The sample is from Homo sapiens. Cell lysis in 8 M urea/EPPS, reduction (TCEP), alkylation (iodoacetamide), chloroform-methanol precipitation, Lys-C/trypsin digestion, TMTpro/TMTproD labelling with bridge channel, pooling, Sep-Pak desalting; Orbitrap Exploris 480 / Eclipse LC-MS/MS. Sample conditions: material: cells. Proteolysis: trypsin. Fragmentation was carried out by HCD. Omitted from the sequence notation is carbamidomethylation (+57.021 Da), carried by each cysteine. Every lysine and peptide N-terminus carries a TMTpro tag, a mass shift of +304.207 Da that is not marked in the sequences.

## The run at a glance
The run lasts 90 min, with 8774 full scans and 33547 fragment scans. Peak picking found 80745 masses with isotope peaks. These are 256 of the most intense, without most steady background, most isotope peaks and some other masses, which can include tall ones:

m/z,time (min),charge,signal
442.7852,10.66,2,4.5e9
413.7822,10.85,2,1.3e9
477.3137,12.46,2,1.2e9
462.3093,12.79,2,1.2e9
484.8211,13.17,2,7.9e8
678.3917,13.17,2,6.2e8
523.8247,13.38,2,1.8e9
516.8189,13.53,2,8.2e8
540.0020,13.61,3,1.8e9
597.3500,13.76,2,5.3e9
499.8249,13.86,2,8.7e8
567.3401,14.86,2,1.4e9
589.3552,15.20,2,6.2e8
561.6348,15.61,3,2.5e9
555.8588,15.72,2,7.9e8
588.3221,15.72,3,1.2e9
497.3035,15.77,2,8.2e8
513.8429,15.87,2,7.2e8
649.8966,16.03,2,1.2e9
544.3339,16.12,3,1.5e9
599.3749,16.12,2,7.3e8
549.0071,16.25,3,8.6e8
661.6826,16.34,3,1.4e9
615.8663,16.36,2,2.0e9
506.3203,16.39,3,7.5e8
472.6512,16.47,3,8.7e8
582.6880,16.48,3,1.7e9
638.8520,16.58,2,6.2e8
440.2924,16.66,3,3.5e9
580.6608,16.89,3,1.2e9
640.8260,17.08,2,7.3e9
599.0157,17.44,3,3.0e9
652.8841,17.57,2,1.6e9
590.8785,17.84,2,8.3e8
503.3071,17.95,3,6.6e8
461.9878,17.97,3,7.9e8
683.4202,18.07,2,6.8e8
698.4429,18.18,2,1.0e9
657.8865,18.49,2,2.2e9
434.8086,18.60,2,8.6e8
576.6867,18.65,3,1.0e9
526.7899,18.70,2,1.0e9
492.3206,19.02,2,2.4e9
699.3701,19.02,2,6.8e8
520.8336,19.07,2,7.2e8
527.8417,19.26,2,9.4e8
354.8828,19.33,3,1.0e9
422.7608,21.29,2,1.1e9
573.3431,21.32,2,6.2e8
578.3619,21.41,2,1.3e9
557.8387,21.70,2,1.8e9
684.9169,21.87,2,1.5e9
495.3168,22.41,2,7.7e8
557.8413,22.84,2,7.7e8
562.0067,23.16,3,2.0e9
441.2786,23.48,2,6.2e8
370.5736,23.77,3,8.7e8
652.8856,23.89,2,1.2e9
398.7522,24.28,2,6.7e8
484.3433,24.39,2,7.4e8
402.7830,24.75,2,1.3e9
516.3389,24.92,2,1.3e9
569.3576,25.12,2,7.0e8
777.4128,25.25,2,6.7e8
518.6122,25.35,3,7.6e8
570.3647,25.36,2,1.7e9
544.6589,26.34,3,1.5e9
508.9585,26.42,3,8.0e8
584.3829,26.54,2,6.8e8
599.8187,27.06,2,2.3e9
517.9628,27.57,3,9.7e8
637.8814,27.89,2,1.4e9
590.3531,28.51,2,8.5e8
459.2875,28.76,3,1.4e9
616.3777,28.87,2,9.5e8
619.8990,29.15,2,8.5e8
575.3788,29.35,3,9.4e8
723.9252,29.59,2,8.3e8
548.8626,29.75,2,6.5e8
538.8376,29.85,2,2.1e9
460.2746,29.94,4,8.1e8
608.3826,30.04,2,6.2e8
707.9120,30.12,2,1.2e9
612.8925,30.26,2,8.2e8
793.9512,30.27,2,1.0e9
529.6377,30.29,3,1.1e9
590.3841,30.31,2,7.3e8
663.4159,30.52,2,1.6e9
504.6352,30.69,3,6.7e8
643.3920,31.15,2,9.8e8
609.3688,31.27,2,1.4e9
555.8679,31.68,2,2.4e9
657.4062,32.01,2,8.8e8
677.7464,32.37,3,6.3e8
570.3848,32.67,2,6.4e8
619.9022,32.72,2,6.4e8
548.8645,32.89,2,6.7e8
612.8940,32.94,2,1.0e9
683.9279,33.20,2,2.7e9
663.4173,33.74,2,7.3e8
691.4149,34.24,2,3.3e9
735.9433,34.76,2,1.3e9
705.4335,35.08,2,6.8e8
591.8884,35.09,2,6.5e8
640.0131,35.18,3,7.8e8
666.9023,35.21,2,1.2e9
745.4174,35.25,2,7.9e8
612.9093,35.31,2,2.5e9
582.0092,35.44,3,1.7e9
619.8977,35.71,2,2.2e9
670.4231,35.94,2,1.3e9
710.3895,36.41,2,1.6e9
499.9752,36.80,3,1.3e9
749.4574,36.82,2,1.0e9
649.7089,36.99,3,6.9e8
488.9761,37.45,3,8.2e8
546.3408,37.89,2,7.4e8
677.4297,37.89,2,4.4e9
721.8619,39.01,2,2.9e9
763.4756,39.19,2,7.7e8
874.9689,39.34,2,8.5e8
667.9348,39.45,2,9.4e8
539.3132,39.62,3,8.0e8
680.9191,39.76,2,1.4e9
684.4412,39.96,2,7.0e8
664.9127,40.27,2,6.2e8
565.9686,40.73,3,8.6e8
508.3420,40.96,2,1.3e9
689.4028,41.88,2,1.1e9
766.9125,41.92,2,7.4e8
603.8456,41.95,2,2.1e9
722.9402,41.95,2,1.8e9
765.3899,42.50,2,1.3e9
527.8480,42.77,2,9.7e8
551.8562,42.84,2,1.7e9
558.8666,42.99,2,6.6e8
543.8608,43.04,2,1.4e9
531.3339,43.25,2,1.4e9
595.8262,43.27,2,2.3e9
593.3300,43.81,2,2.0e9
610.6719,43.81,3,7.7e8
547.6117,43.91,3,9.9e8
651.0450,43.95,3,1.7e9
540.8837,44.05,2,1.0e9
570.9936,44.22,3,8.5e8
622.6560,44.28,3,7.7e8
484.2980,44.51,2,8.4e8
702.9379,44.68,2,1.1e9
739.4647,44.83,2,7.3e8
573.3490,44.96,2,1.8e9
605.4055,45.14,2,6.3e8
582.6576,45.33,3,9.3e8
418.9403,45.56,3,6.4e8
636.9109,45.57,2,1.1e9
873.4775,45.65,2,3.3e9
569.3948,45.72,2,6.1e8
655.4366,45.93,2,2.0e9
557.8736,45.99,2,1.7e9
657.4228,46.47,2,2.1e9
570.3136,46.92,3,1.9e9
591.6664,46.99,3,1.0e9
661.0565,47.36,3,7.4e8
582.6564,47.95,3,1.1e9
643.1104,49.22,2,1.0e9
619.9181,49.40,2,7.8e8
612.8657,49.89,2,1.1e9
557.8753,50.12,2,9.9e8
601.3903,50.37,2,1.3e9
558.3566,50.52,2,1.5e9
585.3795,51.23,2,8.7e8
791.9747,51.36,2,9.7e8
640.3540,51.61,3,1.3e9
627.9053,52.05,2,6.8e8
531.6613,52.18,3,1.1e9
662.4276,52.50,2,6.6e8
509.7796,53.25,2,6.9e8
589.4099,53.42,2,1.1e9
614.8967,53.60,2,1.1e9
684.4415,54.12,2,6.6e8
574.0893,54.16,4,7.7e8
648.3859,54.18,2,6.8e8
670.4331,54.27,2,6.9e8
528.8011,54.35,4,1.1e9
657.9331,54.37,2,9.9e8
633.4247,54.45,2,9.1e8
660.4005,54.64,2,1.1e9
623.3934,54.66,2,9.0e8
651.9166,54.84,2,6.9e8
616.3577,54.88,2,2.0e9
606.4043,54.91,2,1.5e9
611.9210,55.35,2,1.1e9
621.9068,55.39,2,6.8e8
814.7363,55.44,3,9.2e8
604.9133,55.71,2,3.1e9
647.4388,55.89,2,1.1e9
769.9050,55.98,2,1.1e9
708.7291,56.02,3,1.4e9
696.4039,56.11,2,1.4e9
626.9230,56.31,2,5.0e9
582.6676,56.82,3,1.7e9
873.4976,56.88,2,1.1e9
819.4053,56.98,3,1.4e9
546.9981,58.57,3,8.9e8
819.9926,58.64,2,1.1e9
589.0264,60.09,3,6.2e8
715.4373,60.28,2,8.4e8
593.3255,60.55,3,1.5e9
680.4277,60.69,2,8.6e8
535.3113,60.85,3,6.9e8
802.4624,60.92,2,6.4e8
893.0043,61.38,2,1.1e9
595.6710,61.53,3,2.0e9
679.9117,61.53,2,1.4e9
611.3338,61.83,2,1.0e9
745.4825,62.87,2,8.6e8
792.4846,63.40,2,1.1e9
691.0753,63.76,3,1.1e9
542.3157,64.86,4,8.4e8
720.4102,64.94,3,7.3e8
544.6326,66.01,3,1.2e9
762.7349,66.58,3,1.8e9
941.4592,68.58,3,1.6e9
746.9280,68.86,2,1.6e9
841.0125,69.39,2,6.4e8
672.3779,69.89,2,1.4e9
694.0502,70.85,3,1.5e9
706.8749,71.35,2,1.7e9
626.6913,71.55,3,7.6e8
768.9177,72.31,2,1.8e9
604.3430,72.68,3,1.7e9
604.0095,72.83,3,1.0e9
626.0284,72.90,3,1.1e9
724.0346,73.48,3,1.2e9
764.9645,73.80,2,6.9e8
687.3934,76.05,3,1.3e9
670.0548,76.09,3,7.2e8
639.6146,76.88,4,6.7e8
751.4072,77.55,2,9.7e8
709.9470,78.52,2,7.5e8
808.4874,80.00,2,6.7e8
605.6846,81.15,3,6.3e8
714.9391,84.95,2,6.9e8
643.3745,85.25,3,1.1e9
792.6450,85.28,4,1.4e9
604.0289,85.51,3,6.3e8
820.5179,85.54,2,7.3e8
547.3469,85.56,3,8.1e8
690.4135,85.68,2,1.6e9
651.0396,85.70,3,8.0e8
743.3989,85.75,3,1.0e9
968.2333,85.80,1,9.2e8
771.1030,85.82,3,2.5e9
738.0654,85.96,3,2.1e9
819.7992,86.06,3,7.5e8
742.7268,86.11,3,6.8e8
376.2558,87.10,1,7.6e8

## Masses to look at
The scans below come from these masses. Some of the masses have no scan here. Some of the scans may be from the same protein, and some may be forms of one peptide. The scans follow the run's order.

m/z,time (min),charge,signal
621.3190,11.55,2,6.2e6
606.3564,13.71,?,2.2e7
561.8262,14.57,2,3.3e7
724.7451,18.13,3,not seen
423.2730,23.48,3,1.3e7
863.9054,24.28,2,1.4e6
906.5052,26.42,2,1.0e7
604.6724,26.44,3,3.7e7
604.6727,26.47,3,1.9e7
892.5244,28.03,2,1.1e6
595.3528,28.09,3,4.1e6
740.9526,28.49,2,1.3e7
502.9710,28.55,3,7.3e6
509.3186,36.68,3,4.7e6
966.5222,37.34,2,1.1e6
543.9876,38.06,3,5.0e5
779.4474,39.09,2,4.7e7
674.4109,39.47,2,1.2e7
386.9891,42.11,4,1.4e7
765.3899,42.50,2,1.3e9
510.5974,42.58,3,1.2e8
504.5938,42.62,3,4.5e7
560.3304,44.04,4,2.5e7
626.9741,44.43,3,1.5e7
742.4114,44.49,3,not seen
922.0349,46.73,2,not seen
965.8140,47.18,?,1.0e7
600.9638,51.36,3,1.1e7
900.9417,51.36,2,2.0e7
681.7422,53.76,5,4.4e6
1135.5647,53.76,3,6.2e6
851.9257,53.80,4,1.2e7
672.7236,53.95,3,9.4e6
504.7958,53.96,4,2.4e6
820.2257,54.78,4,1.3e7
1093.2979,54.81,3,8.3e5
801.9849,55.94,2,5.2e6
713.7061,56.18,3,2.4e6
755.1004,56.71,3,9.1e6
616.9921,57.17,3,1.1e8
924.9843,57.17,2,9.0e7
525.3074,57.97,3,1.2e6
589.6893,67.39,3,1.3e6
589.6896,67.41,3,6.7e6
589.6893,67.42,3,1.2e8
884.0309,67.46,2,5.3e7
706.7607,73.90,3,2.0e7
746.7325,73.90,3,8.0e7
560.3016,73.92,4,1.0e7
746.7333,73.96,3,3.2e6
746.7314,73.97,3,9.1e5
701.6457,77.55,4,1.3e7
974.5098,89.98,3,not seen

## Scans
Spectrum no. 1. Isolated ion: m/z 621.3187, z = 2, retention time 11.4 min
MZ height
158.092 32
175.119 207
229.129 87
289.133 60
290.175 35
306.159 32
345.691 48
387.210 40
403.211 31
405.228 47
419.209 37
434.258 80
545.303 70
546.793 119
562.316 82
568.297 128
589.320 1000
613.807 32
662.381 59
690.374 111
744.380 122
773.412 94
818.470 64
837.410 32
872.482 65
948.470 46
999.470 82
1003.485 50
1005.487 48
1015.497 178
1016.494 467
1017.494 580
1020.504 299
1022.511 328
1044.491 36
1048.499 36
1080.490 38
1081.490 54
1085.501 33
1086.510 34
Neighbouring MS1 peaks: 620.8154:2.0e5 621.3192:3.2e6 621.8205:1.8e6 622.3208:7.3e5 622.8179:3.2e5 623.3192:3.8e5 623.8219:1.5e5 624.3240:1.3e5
Candidates:
1. EQQM(ox)VMR (90%)
Peak labels: 158.092 (y1-NH3+); 175.119 (y1+); 289.133 (y2-NH3+); 306.159 (y2+); 405.228 (y3+); 434.258 (b1+); 562.316 (b2+); 589.320 (p-CH4SO++); 662.381 (a3+); 690.374 (b3+); 744.380 (y6-CH4SO+); 773.412 (b4-CH4SO+); 837.410 (b4+); 872.482 (b5-CH4SO+)

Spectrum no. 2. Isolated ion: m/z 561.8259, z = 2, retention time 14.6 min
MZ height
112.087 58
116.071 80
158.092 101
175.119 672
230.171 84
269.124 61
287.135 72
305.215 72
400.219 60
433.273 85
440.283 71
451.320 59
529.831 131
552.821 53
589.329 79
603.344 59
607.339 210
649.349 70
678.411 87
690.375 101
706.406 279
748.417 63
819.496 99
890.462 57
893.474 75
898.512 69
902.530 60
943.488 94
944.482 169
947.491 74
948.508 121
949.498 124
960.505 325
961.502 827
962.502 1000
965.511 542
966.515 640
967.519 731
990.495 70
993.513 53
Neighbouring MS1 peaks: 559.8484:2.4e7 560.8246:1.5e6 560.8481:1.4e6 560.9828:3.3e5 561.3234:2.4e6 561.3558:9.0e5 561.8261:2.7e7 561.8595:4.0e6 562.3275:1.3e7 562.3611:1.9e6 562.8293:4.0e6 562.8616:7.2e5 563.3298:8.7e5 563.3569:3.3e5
Candidates:
1. QSSVLER (99%)
Peak labels: 112.087 (Imm-R-NH3); 158.092 (y1-NH3+); 175.119 (y1+); 287.135 (y2-NH3+); 305.215 (cleaved tag); 400.219 (y3-NH3+); 433.273 (b1+); 552.821 (p-H2O++); 589.329 (b3-H2O+); 603.344 (y5+); 607.339 (b3+); 678.411 (a4+); 690.375 (y6+); 706.406 (b4+); 819.496 (b5+)

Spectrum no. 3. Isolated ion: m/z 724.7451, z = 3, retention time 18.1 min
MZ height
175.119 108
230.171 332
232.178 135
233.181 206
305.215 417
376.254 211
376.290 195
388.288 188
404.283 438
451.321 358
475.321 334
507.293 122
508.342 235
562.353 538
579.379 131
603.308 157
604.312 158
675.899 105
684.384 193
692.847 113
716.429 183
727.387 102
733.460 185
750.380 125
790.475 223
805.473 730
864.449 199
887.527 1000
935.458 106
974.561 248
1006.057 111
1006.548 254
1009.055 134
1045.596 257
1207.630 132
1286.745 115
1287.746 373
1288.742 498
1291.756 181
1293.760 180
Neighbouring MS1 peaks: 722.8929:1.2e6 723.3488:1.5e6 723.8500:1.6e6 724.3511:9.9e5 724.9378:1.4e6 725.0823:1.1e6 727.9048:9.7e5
Candidates:
1. AMQN(deam)NAKPEQK (85%)
2. AMQ(deam)NNAKPEQK (10%)
Peak labels (first sequence): 305.215 (cleaved tag); 376.254 (b1+); 451.321 (y1+); 507.293 (b2+); 562.353 (y2-NH3+); 579.379 (y2+); 684.384 (b7++); 750.380 (b4+); 805.473 (y4+); 935.458 (b6+)

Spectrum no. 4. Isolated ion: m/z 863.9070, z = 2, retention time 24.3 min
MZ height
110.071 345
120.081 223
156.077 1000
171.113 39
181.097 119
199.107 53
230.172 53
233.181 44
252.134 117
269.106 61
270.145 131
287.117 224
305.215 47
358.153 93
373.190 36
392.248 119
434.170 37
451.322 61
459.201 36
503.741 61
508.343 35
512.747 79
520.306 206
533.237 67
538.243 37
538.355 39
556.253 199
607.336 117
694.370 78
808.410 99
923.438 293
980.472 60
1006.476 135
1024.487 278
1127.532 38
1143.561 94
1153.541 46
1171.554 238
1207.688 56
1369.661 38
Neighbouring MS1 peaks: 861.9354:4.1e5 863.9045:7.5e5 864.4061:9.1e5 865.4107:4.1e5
Candidates:
1. SQSSNDTFPTAMH (99%)
Peak labels: 110.071 (Imm-H); 120.081 (Imm-F); 156.077 (y1+); 171.113 (int PT-CO); 181.097 (int PT-H2O); 199.107 (int PT); 252.134 (int PTA-H2O); 269.106 (y2-H2O+); 270.145 (int PTA); 287.117 (y2+); 305.215 (cleaved tag); 358.153 (y3+); 392.248 (b1+); 459.201 (y4+); 520.306 (b2+); 538.243 (y5-H2O+); 556.253 (y5+); 607.336 (b3+); 694.370 (b4+); 808.410 (b5+); 923.438 (b6+); 1006.476 (b7-H2O+); 1024.487 (b7+); 1143.561 (a8+); 1153.541 (b8-H2O+); 1171.554 (b8+); 1369.661 (b10+)

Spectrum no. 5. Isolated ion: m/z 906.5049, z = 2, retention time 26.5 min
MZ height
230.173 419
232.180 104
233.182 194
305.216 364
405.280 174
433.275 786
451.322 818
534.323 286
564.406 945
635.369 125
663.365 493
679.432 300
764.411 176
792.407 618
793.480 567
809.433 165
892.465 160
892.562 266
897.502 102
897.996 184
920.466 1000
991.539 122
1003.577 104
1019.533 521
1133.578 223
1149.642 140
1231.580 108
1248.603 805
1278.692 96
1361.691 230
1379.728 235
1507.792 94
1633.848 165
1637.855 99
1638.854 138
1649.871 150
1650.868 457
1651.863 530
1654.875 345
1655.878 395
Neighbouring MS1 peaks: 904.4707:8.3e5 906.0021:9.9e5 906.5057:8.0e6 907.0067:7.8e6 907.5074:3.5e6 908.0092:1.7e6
Candidates:
1. QTEEQVNDLK (99%)
Peak labels: 305.216 (cleaved tag); 405.280 (a1+); 433.275 (b1+); 451.322 (y1+); 534.323 (b2+); 564.406 (y2+); 635.369 (a3+); 663.365 (b3+); 679.432 (y3+); 764.411 (a4+); 792.407 (b4+); 793.480 (y4+); 897.502 (p-H2O++); 897.996 (p-NH3++); 920.466 (b5+); 991.539 (a6+); 1003.577 (y6-NH3+); 1019.533 (b6+); 1133.578 (b7+); 1149.642 (y7+); 1231.580 (b8-NH3+); 1248.603 (b8+); 1278.692 (y8+); 1361.691 (b9+); 1379.728 (y9+)

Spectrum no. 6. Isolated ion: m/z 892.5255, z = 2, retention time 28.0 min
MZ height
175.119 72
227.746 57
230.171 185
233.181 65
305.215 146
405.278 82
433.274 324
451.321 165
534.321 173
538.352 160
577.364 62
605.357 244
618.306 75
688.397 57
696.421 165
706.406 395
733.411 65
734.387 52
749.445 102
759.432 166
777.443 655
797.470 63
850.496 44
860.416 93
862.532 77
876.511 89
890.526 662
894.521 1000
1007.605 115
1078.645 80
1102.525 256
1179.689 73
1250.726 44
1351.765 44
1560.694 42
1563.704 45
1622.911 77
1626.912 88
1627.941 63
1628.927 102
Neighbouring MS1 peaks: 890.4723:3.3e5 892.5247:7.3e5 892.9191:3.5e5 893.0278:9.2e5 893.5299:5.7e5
Candidates:
1. QTATALPTGTSK (99%)
Peak labels: 305.215 (cleaved tag); 405.278 (a1+); 433.274 (b1+); 451.321 (y1+); 534.321 (b2+); 538.352 (y2+); 577.364 (a3+); 605.357 (b3+); 688.397 (b4-H2O+); 696.421 (y4+); 706.406 (b4+); 749.445 (a5+); 759.432 (b5-H2O+); 777.443 (b5+); 797.470 (y5+); 862.532 (a6+); 876.511 (y6-H2O+); 890.526 (b6+); 894.521 (y6+); 1007.605 (y7+); 1078.645 (y8+); 1179.689 (y9+); 1250.726 (y10+); 1351.765 (y11+)

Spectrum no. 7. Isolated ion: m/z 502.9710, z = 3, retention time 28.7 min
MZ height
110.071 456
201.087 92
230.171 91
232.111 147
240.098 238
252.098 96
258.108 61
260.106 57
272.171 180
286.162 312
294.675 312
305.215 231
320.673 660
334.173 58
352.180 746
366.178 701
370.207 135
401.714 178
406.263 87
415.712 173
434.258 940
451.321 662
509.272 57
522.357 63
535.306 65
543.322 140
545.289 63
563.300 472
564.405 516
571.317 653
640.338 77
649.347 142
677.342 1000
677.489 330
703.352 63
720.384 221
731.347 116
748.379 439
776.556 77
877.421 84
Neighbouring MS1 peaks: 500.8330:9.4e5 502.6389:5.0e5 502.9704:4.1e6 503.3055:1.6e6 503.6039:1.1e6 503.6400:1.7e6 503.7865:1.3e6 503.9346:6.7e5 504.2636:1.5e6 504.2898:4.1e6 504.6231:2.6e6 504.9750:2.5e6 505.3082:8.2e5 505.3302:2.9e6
Candidates:
1. EHCVLLK (99%)
Peak labels: 110.071 (Imm-H); 232.111 (int CV-CO); 260.106 (int CV); 286.162 (b2++); 305.215 (cleaved tag); 366.178 (b3++); 406.263 (a1+); 415.712 (b4++); 434.258 (b1+); 451.321 (y1+); 543.322 (a2+); 564.405 (y2+); 571.317 (b2+); 677.489 (y3+); 703.352 (a3+); 731.347 (b3+); 776.556 (y4+)

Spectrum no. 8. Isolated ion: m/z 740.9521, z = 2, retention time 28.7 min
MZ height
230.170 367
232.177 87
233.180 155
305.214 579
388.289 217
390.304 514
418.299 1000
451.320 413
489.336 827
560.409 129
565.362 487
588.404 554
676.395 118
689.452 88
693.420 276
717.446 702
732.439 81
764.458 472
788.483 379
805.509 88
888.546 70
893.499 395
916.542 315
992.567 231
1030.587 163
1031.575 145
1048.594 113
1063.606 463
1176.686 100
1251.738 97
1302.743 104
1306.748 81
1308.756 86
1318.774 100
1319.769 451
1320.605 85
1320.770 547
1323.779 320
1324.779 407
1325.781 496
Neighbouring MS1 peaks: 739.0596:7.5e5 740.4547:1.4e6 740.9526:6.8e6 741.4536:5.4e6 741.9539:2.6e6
Candidates:
1. IAVEAQNK (99%)
Peak labels: 305.214 (cleaved tag); 390.304 (a1+); 418.299 (b1+); 451.320 (y1+); 489.336 (b2+); 560.409 (a3+); 565.362 (y2+); 588.404 (b3+); 676.395 (y3-NH3+); 689.452 (a4+); 693.420 (y3+); 717.446 (b4+); 732.439 (p-NH3++); 764.458 (y4+); 788.483 (b5+); 888.546 (a6+); 893.499 (y5+); 916.542 (b6+); 992.567 (y6+); 1030.587 (b7+); 1063.606 (y7+)

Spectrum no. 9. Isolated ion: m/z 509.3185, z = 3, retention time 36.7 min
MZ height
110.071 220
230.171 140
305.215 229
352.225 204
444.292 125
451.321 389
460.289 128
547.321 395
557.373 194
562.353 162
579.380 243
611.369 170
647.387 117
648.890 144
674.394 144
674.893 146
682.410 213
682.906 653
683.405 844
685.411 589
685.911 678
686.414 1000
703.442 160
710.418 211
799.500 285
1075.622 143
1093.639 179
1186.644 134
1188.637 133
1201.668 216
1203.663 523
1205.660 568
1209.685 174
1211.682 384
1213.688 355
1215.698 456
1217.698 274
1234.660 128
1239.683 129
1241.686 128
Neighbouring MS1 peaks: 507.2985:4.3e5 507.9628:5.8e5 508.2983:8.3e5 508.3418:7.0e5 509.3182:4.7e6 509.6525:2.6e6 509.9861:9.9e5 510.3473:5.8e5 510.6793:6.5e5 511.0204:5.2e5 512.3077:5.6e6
Candidates:
1. RLELMQK (95%)
Peak labels: 305.215 (cleaved tag); 352.225 (b3++); 451.321 (y1+); 557.373 (b2-NH3+); 562.353 (y2-NH3+); 579.380 (y2+); 686.414 (b3-NH3+); 703.442 (b3+); 710.418 (y3+); 799.500 (b4-NH3+); 1075.622 (b6+)

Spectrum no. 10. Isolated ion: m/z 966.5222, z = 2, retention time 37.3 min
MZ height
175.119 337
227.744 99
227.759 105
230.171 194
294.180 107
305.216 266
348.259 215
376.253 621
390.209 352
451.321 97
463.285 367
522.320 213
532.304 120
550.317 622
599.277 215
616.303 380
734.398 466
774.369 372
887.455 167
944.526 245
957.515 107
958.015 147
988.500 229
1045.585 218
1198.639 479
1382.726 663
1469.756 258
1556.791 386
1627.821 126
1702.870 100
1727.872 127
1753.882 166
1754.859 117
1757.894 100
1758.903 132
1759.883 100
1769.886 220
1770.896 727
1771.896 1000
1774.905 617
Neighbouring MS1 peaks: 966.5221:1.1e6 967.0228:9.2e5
Candidates:
1. ASSPSPLTIGTPESQR (99%)
Peak labels: 175.119 (y1+); 305.216 (cleaved tag); 348.259 (a1+); 376.253 (b1+); 390.209 (y3+); 463.285 (b2+); 522.320 (a3+); 532.304 (b3-H2O+); 550.317 (b3+); 599.277 (y5-NH3+); 616.303 (y5+); 734.398 (b5+); 774.369 (y7+); 887.455 (y8+); 944.526 (b7+); 957.515 (p-H2O++); 958.015 (p-NH3++); 988.500 (y9+); 1045.585 (b8+); 1198.639 (y11+); 1382.726 (y13+); 1469.756 (y14+); 1556.791 (y15+); 1757.894 (b15+); 1758.903 (b15+ M+1)

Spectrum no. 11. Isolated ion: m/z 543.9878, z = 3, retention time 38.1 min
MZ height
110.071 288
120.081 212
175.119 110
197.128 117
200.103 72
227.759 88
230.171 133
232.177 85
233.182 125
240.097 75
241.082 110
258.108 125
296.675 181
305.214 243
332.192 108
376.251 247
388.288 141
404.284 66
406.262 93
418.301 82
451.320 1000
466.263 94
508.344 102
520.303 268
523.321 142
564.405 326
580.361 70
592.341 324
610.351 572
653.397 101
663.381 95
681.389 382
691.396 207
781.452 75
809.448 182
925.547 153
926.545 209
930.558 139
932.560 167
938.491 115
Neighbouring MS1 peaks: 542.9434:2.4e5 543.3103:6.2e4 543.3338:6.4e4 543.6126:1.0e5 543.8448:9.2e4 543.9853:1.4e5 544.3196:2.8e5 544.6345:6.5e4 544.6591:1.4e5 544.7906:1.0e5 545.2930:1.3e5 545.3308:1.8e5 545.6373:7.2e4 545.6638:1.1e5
Candidates:
1. AFSAQEQLK (99%)
Peak labels: 120.081 (Imm-F); 200.103 (int AQ); 240.097 (int QE-H2O); 258.108 (int QE); 305.214 (cleaved tag); 376.251 (b1+); 451.320 (y1+); 523.321 (b2+); 564.405 (y2+); 592.341 (b3-H2O+); 610.351 (b3+); 653.397 (a4+); 663.381 (b4-H2O+); 681.389 (b4+); 781.452 (a5+); 809.448 (b5+); 938.491 (b6+)

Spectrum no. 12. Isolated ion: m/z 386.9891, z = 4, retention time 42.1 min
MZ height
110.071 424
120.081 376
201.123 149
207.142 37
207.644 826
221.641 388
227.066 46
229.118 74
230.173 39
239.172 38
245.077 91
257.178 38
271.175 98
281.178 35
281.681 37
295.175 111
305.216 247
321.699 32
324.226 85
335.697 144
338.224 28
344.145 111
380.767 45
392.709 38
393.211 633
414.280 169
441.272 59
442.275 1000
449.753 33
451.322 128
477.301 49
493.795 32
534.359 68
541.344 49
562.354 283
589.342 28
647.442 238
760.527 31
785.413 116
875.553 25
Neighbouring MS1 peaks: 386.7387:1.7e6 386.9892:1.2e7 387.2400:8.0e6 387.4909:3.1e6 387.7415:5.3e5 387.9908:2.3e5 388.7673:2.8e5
Candidates:
1. HVEDLLT(-h2o)K (90%)
Peak labels: 110.071 (Imm-H); 201.123 (int VE-CO); 221.641 (b1++); 227.066 (int ED-H2O); 229.118 (int VE); 245.077 (int ED); 271.175 (b2++); 305.216 (cleaved tag); 324.226 (y3++); 335.697 (b3++); 344.145 (int VED); 380.767 (y4++); 393.211 (b4++); 414.280 (a1+); 442.275 (b1+); 449.753 (b5++); 451.322 (y1+); 493.795 (y6-H2O++); 534.359 (y2+); 541.344 (b2+); 647.442 (y3+); 760.527 (y4+); 785.413 (b4+); 875.553 (y5+)

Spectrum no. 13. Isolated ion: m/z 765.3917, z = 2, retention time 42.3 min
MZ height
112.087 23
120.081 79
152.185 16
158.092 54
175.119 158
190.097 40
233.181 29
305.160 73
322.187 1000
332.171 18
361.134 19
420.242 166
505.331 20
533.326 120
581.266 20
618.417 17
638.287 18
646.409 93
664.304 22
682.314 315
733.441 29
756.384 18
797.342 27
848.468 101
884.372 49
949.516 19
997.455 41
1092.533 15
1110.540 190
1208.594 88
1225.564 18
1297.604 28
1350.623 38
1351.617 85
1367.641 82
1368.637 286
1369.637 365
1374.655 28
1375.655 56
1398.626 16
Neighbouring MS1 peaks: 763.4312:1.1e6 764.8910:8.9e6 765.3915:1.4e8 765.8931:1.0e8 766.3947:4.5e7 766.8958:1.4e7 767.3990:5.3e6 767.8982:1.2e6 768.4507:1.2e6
Candidates:
1. DIISDTSGDFR (99%)
Peak labels: 112.087 (Imm-R-NH3); 120.081 (Imm-F); 158.092 (y1-NH3+); 175.119 (y1+); 305.160 (y2-NH3+); 322.187 (y2+); 361.134 (int DTSG); 420.242 (b1+); 505.331 (a2+); 533.326 (b2+); 581.266 (y5+); 618.417 (a3+); 646.409 (b3+); 664.304 (y6-H2O+); 682.314 (y6+); 733.441 (b4+); 756.384 (p-H2O++); 797.342 (y7+); 848.468 (b5+); 884.372 (y8+); 949.516 (b6+); 997.455 (y9+); 1092.533 (y10-H2O+); 1110.540 (y10+); 1208.594 (b9+)

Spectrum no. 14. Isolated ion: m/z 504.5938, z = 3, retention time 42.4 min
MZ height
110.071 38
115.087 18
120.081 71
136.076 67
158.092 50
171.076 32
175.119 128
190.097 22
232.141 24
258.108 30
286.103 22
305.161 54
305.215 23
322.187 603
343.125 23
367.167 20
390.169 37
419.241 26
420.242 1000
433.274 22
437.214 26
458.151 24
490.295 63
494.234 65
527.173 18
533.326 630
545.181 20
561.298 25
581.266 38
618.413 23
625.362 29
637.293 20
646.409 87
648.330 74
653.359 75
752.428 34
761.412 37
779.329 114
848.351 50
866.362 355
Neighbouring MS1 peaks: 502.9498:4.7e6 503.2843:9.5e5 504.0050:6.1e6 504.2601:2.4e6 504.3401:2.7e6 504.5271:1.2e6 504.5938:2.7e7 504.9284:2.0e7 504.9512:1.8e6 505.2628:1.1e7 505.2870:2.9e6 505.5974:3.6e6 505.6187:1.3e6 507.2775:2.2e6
Compared with scan 13, this peptide measures about 18.01 Da lighter. Recurring here: that scan's b1+, b2+, b3+, y1+, y2+ and y5+. Moved by the same mass: scan 13's y7+ to 779.329, y8+ to 866.362.
Candidates:
1. DIISDT(-h2o)SGDFR (55%)
2. DIISD(-h2o)TSGDFR (25%)
3. DIIS(-h2o)DTSGDFR (5%)
Peak labels (first sequence): 120.081 (Imm-F); 158.092 (y1-NH3+); 171.076 (int T(-h2o)S); 175.119 (y1+); 286.103 (int SDT(-h2o)); 305.161 (y2-NH3+); 305.215 (cleaved tag); 322.187 (y2+); 343.125 (int DT(-h2o)SG); 390.169 (y7++); 420.242 (b1+); 437.214 (y3+); 494.234 (y4+); 533.326 (b2+); 581.266 (y5+); 618.413 (a3+); 646.409 (b3+); 779.329 (y7+); 848.351 (y8-H2O+); 866.362 (y8+)

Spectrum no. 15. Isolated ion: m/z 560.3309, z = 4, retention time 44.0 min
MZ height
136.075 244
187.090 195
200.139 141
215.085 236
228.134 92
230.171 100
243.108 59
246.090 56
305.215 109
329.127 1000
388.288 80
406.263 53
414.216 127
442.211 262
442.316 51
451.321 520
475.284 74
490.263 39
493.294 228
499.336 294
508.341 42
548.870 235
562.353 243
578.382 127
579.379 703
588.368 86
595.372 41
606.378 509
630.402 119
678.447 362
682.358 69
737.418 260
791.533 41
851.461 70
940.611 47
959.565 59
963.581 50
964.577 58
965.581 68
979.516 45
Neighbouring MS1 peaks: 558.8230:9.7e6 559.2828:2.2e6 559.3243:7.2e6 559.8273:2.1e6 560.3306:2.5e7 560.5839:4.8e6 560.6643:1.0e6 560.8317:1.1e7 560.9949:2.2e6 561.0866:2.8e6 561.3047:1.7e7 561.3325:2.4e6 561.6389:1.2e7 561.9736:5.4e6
Candidates:
1. TSLMNQYVNKK (99%)
Peak labels: 136.075 (Imm-Y); 243.108 (int NQ); 246.090 (int MN); 305.215 (cleaved tag); 406.263 (b1+); 442.316 (y2++); 451.321 (y1+); 475.284 (b2-H2O+); 493.294 (b2+); 499.336 (y3++); 548.870 (y4++); 578.382 (a3+); 588.368 (b3-H2O+); 606.378 (b3+); 630.402 (y5++); 737.418 (b4+); 851.461 (b5+); 979.516 (b6+)

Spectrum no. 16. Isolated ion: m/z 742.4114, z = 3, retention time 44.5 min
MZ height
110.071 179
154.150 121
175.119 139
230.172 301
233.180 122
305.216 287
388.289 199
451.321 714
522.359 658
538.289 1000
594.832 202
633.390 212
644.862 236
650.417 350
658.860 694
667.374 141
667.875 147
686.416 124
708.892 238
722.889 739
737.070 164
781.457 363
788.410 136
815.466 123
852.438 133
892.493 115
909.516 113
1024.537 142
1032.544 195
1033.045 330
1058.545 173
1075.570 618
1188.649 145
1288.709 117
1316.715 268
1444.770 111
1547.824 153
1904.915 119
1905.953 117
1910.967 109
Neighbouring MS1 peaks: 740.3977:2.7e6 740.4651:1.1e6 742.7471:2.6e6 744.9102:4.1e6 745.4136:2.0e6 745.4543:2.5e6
Candidates:
1. ERLEQDLQQMQAK (98%)
Peak labels: 305.216 (cleaved tag); 451.321 (y1+); 522.359 (y2+); 538.289 (b6++); 594.832 (b7++); 633.390 (y3-NH3+); 650.417 (y3+); 658.860 (b8++); 686.416 (b3-NH3+); 722.889 (b9++); 781.457 (y4+); 788.410 (b10++); 815.466 (b4-NH3+); 852.438 (b11++); 892.493 (y5-NH3+); 909.516 (y5+); 1058.545 (b6-NH3+); 1075.570 (b6+); 1188.649 (b7+); 1316.715 (b8+); 1444.770 (b9+)

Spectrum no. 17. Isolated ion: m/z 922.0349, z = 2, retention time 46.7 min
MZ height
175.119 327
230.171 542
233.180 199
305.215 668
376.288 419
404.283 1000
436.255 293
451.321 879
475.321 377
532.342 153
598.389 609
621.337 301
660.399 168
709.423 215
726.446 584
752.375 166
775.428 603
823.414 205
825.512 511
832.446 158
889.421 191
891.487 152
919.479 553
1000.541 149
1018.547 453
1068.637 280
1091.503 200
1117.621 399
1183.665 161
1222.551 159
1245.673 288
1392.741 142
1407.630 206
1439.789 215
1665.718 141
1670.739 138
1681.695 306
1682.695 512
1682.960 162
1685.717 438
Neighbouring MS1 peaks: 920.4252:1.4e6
Candidates:
1. VAGQDGSVVQFK (99%)
Peak labels: 305.215 (cleaved tag); 376.288 (a1+); 404.283 (b1+); 451.321 (y1+); 475.321 (b2+); 532.342 (b3+); 598.389 (y2+); 660.399 (b4+); 709.423 (y3-NH3+); 726.446 (y3+); 775.428 (b5+); 825.512 (y4+); 832.446 (b6+); 891.487 (a7+); 919.479 (b7+); 1000.541 (b8-H2O+); 1018.547 (b8+); 1068.637 (y7+); 1117.621 (b9+); 1183.665 (y8+); 1245.673 (b10+); 1392.741 (b11+); 1439.789 (y11+)

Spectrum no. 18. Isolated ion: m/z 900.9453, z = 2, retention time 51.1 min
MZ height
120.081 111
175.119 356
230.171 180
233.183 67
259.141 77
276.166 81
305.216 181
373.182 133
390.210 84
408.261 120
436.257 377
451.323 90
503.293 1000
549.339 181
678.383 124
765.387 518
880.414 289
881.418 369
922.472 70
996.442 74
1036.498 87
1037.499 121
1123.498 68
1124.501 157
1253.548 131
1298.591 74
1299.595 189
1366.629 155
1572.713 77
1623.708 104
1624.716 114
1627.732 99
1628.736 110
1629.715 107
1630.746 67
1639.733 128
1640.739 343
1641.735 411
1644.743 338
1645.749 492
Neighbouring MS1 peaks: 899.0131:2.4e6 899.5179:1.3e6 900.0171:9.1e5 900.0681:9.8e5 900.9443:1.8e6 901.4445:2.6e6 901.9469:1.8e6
Candidates:
1. MIEQDDFDINTR (99%)
Peak labels: 120.081 (Imm-F); 175.119 (y1+); 259.141 (y2-NH3+); 276.166 (y2+); 305.216 (cleaved tag); 373.182 (y3-NH3+); 390.210 (y3+); 408.261 (a1+); 436.257 (b1+); 503.293 (y4+); 549.339 (b2+); 678.383 (b3+); 765.387 (y6+); 880.414 (y7+); 1036.498 (b6+); 1123.498 (y9+); 1298.591 (b8+)

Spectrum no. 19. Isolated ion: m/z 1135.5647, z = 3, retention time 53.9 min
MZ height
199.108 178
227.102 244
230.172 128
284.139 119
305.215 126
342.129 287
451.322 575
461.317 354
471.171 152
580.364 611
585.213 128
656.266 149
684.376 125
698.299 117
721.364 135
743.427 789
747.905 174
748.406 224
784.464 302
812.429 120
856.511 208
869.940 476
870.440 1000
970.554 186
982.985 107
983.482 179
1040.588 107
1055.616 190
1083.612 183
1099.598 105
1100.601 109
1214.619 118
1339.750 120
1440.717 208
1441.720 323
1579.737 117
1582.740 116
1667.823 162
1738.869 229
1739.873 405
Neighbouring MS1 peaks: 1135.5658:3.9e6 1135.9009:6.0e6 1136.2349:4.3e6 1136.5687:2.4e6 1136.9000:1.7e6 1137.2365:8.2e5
Candidates:
1. RPPEPTTPWQEDPEPEDENLYEK (99%)
Peak labels: 199.108 (int PT); 227.102 (int PE); 284.139 (int PW); 305.215 (cleaved tag); 342.129 (int EDP); 451.322 (y1+); 461.317 (b1+); 471.171 (int EDPE); 580.364 (y2+); 585.213 (int PEDEN); 656.266 (int PWQED); 698.299 (int PEDENL); 743.427 (y3+); 747.905 (b10++); 748.406 (b10++ M+1); 784.464 (b4+); 812.429 (b11++); 856.511 (y4+); 869.940 (b12++); 970.554 (y5+); 982.985 (b14++); 983.482 (b14++ M+1); 1055.616 (a7+); 1083.612 (b7+); 1099.598 (y6+); 1100.601 (y6+ M+1); 1214.619 (y7+); 1440.717 (y9+); 1441.720 (y9+ M+1); 1738.869 (b12+); 1739.873 (b12+ M+1)

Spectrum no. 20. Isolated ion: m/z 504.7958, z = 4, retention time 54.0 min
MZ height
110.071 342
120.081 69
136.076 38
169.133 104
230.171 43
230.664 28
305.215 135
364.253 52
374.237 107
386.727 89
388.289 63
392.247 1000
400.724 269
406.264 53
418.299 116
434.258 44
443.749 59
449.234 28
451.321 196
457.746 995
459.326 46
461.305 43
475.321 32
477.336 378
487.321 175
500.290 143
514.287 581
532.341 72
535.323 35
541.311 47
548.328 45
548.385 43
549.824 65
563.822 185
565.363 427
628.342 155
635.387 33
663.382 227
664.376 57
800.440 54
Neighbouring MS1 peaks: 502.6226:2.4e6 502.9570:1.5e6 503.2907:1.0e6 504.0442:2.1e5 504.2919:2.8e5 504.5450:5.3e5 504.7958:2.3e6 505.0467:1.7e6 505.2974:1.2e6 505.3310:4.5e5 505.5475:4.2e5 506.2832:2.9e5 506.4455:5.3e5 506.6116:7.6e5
Candidates:
1. LNMHNLVEPVNK (99%)
Peak labels: 110.071 (Imm-H); 305.215 (cleaved tag); 400.724 (b4++); 418.299 (b1+); 449.234 (b5-NH3++); 451.321 (y1+); 457.746 (b5++); 500.290 (p-H2O++++); 514.287 (b6++); 532.341 (b2+); 563.822 (b7++); 565.363 (y2+); 628.342 (b8++); 635.387 (a3+); 663.382 (b3+); 800.440 (b4+)

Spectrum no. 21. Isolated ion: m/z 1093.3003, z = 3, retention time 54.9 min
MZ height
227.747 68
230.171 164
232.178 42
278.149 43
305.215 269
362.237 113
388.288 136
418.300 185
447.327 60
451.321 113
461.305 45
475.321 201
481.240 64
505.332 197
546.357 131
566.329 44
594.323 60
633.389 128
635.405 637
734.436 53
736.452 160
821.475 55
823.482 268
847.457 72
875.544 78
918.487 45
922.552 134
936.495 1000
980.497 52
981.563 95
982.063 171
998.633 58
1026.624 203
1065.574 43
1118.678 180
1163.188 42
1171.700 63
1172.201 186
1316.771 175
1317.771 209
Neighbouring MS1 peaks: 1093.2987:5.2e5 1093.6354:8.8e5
Candidates:
1. GIASTSDPPTANIKPTPVVSTPSK (99%)
Peak labels: 305.215 (cleaved tag); 362.237 (b1+); 447.327 (a2+); 451.321 (y1+); 475.321 (b2+); 481.240 (int PPTAN); 546.357 (b3+); 594.323 (int PPTANI); 633.389 (b4+); 635.405 (y3+); 734.436 (b5+); 736.452 (y4+); 821.475 (b6+); 823.482 (y5+); 918.487 (b7-H2O+); 922.552 (y6+); 936.495 (b7+); 981.563 (b14++); 982.063 (b14++ M+1); 1118.678 (y8+); 1163.188 (y17-NH3++); 1171.700 (y17++); 1316.771 (y10+); 1317.771 (y10+ M+1)

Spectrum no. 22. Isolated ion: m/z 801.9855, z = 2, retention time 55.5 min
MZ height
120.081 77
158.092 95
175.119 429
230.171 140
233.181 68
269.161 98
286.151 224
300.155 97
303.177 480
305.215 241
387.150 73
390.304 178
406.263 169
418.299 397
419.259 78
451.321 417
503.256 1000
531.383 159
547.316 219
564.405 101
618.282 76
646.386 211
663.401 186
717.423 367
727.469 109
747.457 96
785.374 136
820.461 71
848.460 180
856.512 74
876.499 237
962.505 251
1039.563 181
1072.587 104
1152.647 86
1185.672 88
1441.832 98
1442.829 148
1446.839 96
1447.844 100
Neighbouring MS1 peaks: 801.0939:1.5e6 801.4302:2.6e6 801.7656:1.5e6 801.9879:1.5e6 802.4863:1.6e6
Candidates:
1. IISEEYIK (99%)
Peak labels: 305.215 (cleaved tag); 390.304 (a1+); 418.299 (b1+); 451.321 (y1+); 531.383 (b2+); 564.405 (y2+); 727.469 (y3+); 747.457 (b4+); 856.512 (y4+); 876.499 (b5+); 1039.563 (b6+); 1072.587 (y6+); 1152.647 (b7+); 1185.672 (y7+)

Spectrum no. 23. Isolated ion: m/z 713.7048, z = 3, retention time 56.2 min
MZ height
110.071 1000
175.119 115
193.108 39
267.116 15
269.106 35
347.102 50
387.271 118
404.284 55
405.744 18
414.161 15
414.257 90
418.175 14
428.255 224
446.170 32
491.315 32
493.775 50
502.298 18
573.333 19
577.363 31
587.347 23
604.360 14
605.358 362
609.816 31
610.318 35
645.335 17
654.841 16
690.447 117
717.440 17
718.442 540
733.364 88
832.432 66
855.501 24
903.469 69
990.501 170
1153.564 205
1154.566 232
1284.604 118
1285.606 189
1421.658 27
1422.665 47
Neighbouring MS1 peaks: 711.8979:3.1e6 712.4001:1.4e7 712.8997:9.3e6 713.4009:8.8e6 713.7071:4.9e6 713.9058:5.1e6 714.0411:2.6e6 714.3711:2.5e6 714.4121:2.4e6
Candidates:
1. VSNLHMYSAVCADVIR (99%)
Peak labels: 110.071 (Imm-H); 175.119 (y1+); 269.106 (int HM); 347.102 (int CAD); 387.271 (y3+); 404.284 (b1+); 418.175 (int SAVC); 428.255 (b5++); 446.170 (int VCAD); 491.315 (b2+); 493.775 (b6++); 502.298 (y4+); 573.333 (y5+); 577.363 (a3+); 587.347 (b3-H2O+); 605.358 (b3+); 609.816 (b8-H2O++); 610.318 (b8-H2O++ M+1); 645.335 (b9-H2O++); 690.447 (a4+); 718.442 (b4+); 733.364 (y6+); 832.432 (y7+); 855.501 (b5+); 903.469 (y8+); 990.501 (y9+); 1153.564 (y10+); 1154.566 (y10+ M+1); 1284.604 (y11+); 1421.658 (y12+)

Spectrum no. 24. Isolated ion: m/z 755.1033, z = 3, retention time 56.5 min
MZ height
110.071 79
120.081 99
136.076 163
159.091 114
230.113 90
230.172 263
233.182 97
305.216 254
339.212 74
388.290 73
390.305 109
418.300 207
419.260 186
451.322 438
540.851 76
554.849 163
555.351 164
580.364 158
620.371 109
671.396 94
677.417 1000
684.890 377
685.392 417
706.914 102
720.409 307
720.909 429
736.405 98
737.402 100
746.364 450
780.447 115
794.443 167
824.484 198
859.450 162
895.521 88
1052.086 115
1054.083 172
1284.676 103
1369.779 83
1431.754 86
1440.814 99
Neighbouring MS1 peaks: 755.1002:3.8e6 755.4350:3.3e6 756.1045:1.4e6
Candidates:
1. IKEEMEAFPEK (99%)
Peak labels: 120.081 (Imm-F); 305.216 (cleaved tag); 339.212 (y3++); 390.305 (a1+); 418.300 (b1+); 451.322 (y1+); 554.849 (b4++); 555.351 (b4++ M+1); 580.364 (y2+); 620.371 (b5++); 677.417 (y3+); 684.890 (b6++); 685.392 (b6++ M+1); 720.409 (b7++); 720.909 (b7++ M+1); 824.484 (y4+); 895.521 (y5+)

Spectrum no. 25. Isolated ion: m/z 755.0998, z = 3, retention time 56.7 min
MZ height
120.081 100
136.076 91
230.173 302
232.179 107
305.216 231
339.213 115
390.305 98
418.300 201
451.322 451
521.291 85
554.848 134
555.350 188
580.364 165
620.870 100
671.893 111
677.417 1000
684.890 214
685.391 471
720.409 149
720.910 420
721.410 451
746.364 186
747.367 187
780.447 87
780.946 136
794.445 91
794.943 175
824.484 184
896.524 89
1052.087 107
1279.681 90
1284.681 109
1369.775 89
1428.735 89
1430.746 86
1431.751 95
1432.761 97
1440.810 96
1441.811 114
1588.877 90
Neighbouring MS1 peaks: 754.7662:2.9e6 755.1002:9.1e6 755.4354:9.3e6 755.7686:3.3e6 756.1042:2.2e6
The same precursor as scan 24 and at about the same time. Shared peaks include that scan's b4++, b6++, b7++, y1+, y2+, y3+, y3++ and y4+.
Candidates:
1. IKEEMEAFPEK (99%)
Peak labels: 120.081 (Imm-F); 305.216 (cleaved tag); 339.213 (y3++); 390.305 (a1+); 418.300 (b1+); 451.322 (y1+); 554.848 (b4++); 580.364 (y2+); 677.417 (y3+); 684.890 (b6++); 720.409 (b7++); 824.484 (y4+)

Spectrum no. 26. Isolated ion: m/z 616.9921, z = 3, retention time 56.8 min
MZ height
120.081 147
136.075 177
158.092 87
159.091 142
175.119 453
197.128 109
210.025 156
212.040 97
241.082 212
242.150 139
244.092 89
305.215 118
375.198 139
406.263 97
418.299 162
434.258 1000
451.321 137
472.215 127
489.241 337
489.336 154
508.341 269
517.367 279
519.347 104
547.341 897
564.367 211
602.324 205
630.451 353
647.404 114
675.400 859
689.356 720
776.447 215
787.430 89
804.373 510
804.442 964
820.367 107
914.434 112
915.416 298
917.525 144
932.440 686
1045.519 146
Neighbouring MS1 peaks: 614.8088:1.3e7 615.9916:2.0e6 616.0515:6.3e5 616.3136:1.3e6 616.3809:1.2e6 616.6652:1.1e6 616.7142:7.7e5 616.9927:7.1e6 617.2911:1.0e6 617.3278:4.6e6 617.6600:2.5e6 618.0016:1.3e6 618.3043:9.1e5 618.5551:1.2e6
Candidates:
1. ELQELQDSLNAER (99%)
Peak labels: 158.092 (y1-NH3+); 175.119 (y1+); 242.150 (int LQ); 244.092 (int QD); 305.215 (cleaved tag); 375.198 (y3+); 406.263 (a1+); 434.258 (b1+); 472.215 (y4-NH3+); 489.241 (y4+); 519.347 (a2+); 547.341 (b2+); 602.324 (y5+); 647.404 (a3+); 675.400 (b3+); 689.356 (y6+); 776.447 (a4+); 804.442 (b4+); 914.434 (y8-H2O+); 915.416 (y8-NH3+); 917.525 (b5+); 932.440 (y8+); 1045.519 (y9+)

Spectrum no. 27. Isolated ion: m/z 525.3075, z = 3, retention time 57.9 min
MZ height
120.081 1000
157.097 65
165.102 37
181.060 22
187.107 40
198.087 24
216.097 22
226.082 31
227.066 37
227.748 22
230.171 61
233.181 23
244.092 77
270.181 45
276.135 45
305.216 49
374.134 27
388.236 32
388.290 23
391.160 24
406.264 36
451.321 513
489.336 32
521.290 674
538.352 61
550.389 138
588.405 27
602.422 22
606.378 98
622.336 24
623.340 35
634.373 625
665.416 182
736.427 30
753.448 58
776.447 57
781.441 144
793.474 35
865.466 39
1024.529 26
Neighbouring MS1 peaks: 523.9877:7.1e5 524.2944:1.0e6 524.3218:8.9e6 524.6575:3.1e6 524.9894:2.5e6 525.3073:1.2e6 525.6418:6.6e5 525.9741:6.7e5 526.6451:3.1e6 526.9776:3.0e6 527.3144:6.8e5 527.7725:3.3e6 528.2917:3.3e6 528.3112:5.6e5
Candidates:
1. TDLFQDVK (99%)
Peak labels: 120.081 (Imm-F); 216.097 (int QD-CO); 244.092 (int QD); 276.135 (int FQ); 305.216 (cleaved tag); 388.236 (y4-H2O++); 391.160 (int FQD); 406.264 (b1+); 451.321 (y1+); 521.290 (b2+); 550.389 (y2+); 606.378 (a3+); 634.373 (b3+); 665.416 (y3+); 753.448 (a4+); 776.447 (y4-NH3+); 781.441 (b4+); 793.474 (y4+); 1024.529 (b6+)

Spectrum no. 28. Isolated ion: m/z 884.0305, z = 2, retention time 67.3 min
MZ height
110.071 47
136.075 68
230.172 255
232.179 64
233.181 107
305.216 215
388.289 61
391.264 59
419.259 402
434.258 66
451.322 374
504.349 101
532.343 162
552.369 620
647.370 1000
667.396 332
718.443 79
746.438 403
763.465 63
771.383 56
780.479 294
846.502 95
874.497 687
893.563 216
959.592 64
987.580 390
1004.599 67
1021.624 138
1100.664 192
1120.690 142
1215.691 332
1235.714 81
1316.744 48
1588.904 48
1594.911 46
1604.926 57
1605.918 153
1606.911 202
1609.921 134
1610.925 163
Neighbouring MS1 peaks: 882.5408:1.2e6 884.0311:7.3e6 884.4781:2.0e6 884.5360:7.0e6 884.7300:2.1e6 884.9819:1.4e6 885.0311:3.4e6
Candidates:
1. NLDVQLLDTK (99%)
Peak labels: 305.216 (cleaved tag); 391.264 (a1+); 419.259 (b1+); 451.322 (y1+); 504.349 (a2+); 532.343 (b2+); 552.369 (y2+); 647.370 (b3+); 667.396 (y3+); 718.443 (a4+); 746.438 (b4+); 780.479 (y4+); 846.502 (a5+); 874.497 (b5+); 893.563 (y5+); 959.592 (a6+); 987.580 (b6+); 1004.599 (y6-NH3+); 1021.624 (y6+); 1100.664 (b7+); 1120.690 (y7+); 1215.691 (b8+); 1235.714 (y8+); 1316.744 (b9+)

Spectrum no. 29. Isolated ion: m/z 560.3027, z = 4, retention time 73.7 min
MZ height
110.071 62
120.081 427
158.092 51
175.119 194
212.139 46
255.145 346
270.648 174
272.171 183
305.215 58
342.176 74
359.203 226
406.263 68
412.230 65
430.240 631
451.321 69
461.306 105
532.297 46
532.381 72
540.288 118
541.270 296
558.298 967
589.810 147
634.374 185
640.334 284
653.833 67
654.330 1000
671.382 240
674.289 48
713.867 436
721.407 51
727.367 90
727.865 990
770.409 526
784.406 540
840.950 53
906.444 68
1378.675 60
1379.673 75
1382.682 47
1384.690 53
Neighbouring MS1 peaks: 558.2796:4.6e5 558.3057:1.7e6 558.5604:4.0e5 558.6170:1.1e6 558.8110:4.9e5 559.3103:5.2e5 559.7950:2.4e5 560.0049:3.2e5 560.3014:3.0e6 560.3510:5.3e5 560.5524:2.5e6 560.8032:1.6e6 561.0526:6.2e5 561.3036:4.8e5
Candidates:
1. TLDSWRDEFLIQASPR (99%)
Peak labels: 120.081 (Imm-F); 158.092 (y1-NH3+); 175.119 (y1+); 255.145 (y2-NH3+); 270.648 (y5-H2O++); 272.171 (y2+); 305.215 (cleaved tag); 342.176 (y3-NH3+); 359.203 (y3+); 406.263 (b1+); 412.230 (y4-H2O+); 430.240 (y4+); 532.297 (b6++); 540.288 (y5-H2O+); 541.270 (y5-NH3+); 558.298 (y5+); 589.810 (b7++); 634.374 (b3+); 654.330 (b8++); 671.382 (y6+); 721.407 (b4+); 727.865 (b9++); 784.406 (b10++); 840.950 (b11++)

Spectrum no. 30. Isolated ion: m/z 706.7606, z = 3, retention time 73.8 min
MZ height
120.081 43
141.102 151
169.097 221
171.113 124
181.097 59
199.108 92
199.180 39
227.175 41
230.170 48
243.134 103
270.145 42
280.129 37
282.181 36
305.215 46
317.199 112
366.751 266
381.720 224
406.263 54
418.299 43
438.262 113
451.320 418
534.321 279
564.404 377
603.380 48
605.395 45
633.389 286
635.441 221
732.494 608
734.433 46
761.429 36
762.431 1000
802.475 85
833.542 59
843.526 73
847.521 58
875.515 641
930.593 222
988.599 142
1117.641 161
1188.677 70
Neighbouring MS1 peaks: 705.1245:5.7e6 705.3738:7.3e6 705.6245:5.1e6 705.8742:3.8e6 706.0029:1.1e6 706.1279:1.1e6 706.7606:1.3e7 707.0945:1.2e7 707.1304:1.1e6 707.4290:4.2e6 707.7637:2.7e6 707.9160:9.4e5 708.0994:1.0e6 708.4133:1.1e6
Candidates:
1. TQVELLEAPTPALK (99%)
Peak labels: 141.102 (int AP-CO); 169.097 (int AP); 171.113 (int PT-CO); 181.097 (int PT-H2O); 199.108 (int PT); 199.180 (int LL-CO); 227.175 (int LL); 243.134 (int EL); 270.145 (int APT); 282.181 (int PAL); 305.215 (cleaved tag); 366.751 (y4++); 406.263 (b1+); 451.320 (y1+); 534.321 (b2+); 564.404 (y2+); 605.395 (a3+); 633.389 (b3+); 635.441 (y3+); 732.494 (y4+); 734.433 (y11-H2O++); 762.431 (b4+); 833.542 (y5+); 847.521 (a5+); 875.515 (b5+); 930.593 (y6+); 988.599 (b6+); 1117.641 (b7+); 1188.677 (b8+)

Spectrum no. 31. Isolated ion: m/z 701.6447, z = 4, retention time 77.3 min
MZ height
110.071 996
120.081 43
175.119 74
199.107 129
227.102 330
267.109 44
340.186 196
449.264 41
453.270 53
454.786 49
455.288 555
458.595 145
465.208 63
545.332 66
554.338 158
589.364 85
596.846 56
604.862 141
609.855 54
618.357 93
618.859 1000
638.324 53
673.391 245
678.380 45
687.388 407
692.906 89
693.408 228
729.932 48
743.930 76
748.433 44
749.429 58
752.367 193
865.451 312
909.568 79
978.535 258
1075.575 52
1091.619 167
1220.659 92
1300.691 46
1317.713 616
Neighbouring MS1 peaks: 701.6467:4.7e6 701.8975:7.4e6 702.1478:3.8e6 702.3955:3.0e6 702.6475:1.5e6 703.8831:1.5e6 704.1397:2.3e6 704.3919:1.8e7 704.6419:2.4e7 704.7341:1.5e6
Candidates:
1. GKDPTEHIPEIILNNFTTR (99%)
Peak labels: 110.071 (Imm-H); 120.081 (Imm-F); 175.119 (y1+); 199.107 (int PT); 227.102 (int PE); 267.109 (int EH); 340.186 (int IPE); 453.270 (int IPEI); 455.288 (b3++); 458.595 (b7+++); 465.208 (int PTEH); 545.332 (b5-H2O++); 554.338 (b5++); 609.855 (b6-H2O++); 618.859 (b6++); 638.324 (y5+); 678.380 (b7-H2O++); 687.388 (b7++); 743.930 (b8++); 752.367 (y6+); 865.451 (y7+); 909.568 (b3+); 978.535 (y8+); 1091.619 (y9+); 1220.659 (y10+); 1300.691 (y11-NH3+); 1317.713 (y11+)

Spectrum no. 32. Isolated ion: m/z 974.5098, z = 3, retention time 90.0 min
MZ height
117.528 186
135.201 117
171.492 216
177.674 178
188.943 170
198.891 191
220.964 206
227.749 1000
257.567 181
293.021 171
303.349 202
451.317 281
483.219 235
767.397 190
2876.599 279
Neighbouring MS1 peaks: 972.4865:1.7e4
Candidates: none found

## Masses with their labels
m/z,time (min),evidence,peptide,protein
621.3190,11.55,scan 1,EQQM(ox)VMR,SEC61A1 (or a close relative)
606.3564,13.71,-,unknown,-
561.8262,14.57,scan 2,QSSVLER,TPR
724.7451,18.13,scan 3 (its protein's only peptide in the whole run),AMQN(deam)NAKPEQK (site uncertain),ADRM1 (rests on one peptide)
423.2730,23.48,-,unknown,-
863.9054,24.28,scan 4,SQSSNDTFPTAMH,FH
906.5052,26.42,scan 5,QTEEQVNDLK,TPR
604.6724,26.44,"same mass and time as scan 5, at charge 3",QTEEQVNDLK,TPR
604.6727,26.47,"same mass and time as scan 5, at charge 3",QTEEQVNDLK,TPR
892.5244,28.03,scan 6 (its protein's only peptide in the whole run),QTATALPTGTSK,SIAH1 (rests on one peptide)
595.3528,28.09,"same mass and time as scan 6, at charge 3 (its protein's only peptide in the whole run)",QTATALPTGTSK,SIAH1 (rests on one peptide)
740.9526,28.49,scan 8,IAVEAQNK,TPR
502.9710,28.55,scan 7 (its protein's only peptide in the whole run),EHCVLLK,MTRR (rests on one peptide)
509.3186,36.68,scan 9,RLELMQK,ITSN2
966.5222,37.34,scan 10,ASSPSPLTIGTPESQR,DCP1A
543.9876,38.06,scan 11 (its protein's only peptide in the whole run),AFSAQEQLK,ZNF19 (rests on one peptide)
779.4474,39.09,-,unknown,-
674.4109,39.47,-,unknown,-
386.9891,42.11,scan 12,HVEDLLT(-h2o)K,TPR
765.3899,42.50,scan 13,DIISDTSGDFR,ANXA2 (or a close relative)
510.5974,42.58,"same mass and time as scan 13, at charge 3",DIISDTSGDFR,ANXA2 (or a close relative)
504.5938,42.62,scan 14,DIISDT(-h2o)SGDFR (site uncertain),ANXA2 (or a close relative)
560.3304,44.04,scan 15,TSLMNQYVNKK,RAB7A
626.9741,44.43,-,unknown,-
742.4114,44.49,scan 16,ERLEQDLQQMQAK,TPR
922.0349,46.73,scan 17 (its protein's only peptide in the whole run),VAGQDGSVVQFK,SUMO3 (or a close relative) (rests on one peptide)
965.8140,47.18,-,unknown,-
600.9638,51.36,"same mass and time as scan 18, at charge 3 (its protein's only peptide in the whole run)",MIEQDDFDINTR,GNE (rests on one peptide)
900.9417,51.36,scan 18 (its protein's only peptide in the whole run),MIEQDDFDINTR,GNE (rests on one peptide)
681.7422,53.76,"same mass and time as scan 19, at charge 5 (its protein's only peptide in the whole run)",RPPEPTTPWQEDPEPEDENLYEK,NDUFB11 (rests on one peptide)
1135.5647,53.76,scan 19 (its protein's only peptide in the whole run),RPPEPTTPWQEDPEPEDENLYEK,NDUFB11 (rests on one peptide)
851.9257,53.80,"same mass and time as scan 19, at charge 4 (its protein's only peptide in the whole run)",RPPEPTTPWQEDPEPEDENLYEK,NDUFB11 (rests on one peptide)
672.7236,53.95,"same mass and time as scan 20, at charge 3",LNMHNLVEPVNK,DCP1A
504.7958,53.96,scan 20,LNMHNLVEPVNK,DCP1A
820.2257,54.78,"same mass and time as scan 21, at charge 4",GIASTSDPPTANIKPTPVVSTPSK,TPR
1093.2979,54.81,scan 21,GIASTSDPPTANIKPTPVVSTPSK,TPR
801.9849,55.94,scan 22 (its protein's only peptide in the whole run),IISEEYIK,AMZ2 (rests on one peptide)
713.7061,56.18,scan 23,VSNLHMYSAVCADVIR,EIF2B5
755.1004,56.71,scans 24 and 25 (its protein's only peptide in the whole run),IKEEMEAFPEK,PSMG4 (rests on one peptide)
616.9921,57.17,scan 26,ELQELQDSLNAER,TPR
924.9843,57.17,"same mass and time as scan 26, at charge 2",ELQELQDSLNAER,TPR
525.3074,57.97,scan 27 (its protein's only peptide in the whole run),TDLFQDVK,HSPBAP1 (rests on one peptide)
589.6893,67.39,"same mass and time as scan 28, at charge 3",NLDVQLLDTK,TPR
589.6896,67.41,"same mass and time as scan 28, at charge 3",NLDVQLLDTK,TPR
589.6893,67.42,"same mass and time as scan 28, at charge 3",NLDVQLLDTK,TPR
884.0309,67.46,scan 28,NLDVQLLDTK,TPR
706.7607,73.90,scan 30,TQVELLEAPTPALK,GYS1
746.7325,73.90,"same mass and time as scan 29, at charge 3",TLDSWRDEFLIQASPR,RAB7A
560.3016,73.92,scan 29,TLDSWRDEFLIQASPR,RAB7A
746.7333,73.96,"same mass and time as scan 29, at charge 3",TLDSWRDEFLIQASPR,RAB7A
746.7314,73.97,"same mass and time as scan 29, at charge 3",TLDSWRDEFLIQASPR,RAB7A
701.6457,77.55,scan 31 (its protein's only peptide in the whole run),GKDPTEHIPEIILNNFTTR,RPF1 (rests on one peptide)
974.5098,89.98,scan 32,unknown,-

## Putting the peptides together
- Scans 2, 5, 8, 12, 16, 21, 26 and 28: 8 peptides of Nucleoprotein TPR (TPR, P12270). These scans cover residues 253-260, 478-484, 868-877, 943-952, 1074-1081, 1234-1246, 1284-1296 and 1657-1680 of its 2363 residues.
- Scans 10 and 20: 2 peptides of mRNA-decapping enzyme 1A (DCP1A, Q9NPI6). These scans cover residues 73-84 and 521-536 of its 582 residues.
- Scans 15 and 29: 2 peptides of Ras-related protein Rab-7a (RAB7A, P51149). These scans cover residues 22-32 and 98-113 of its 207 residues.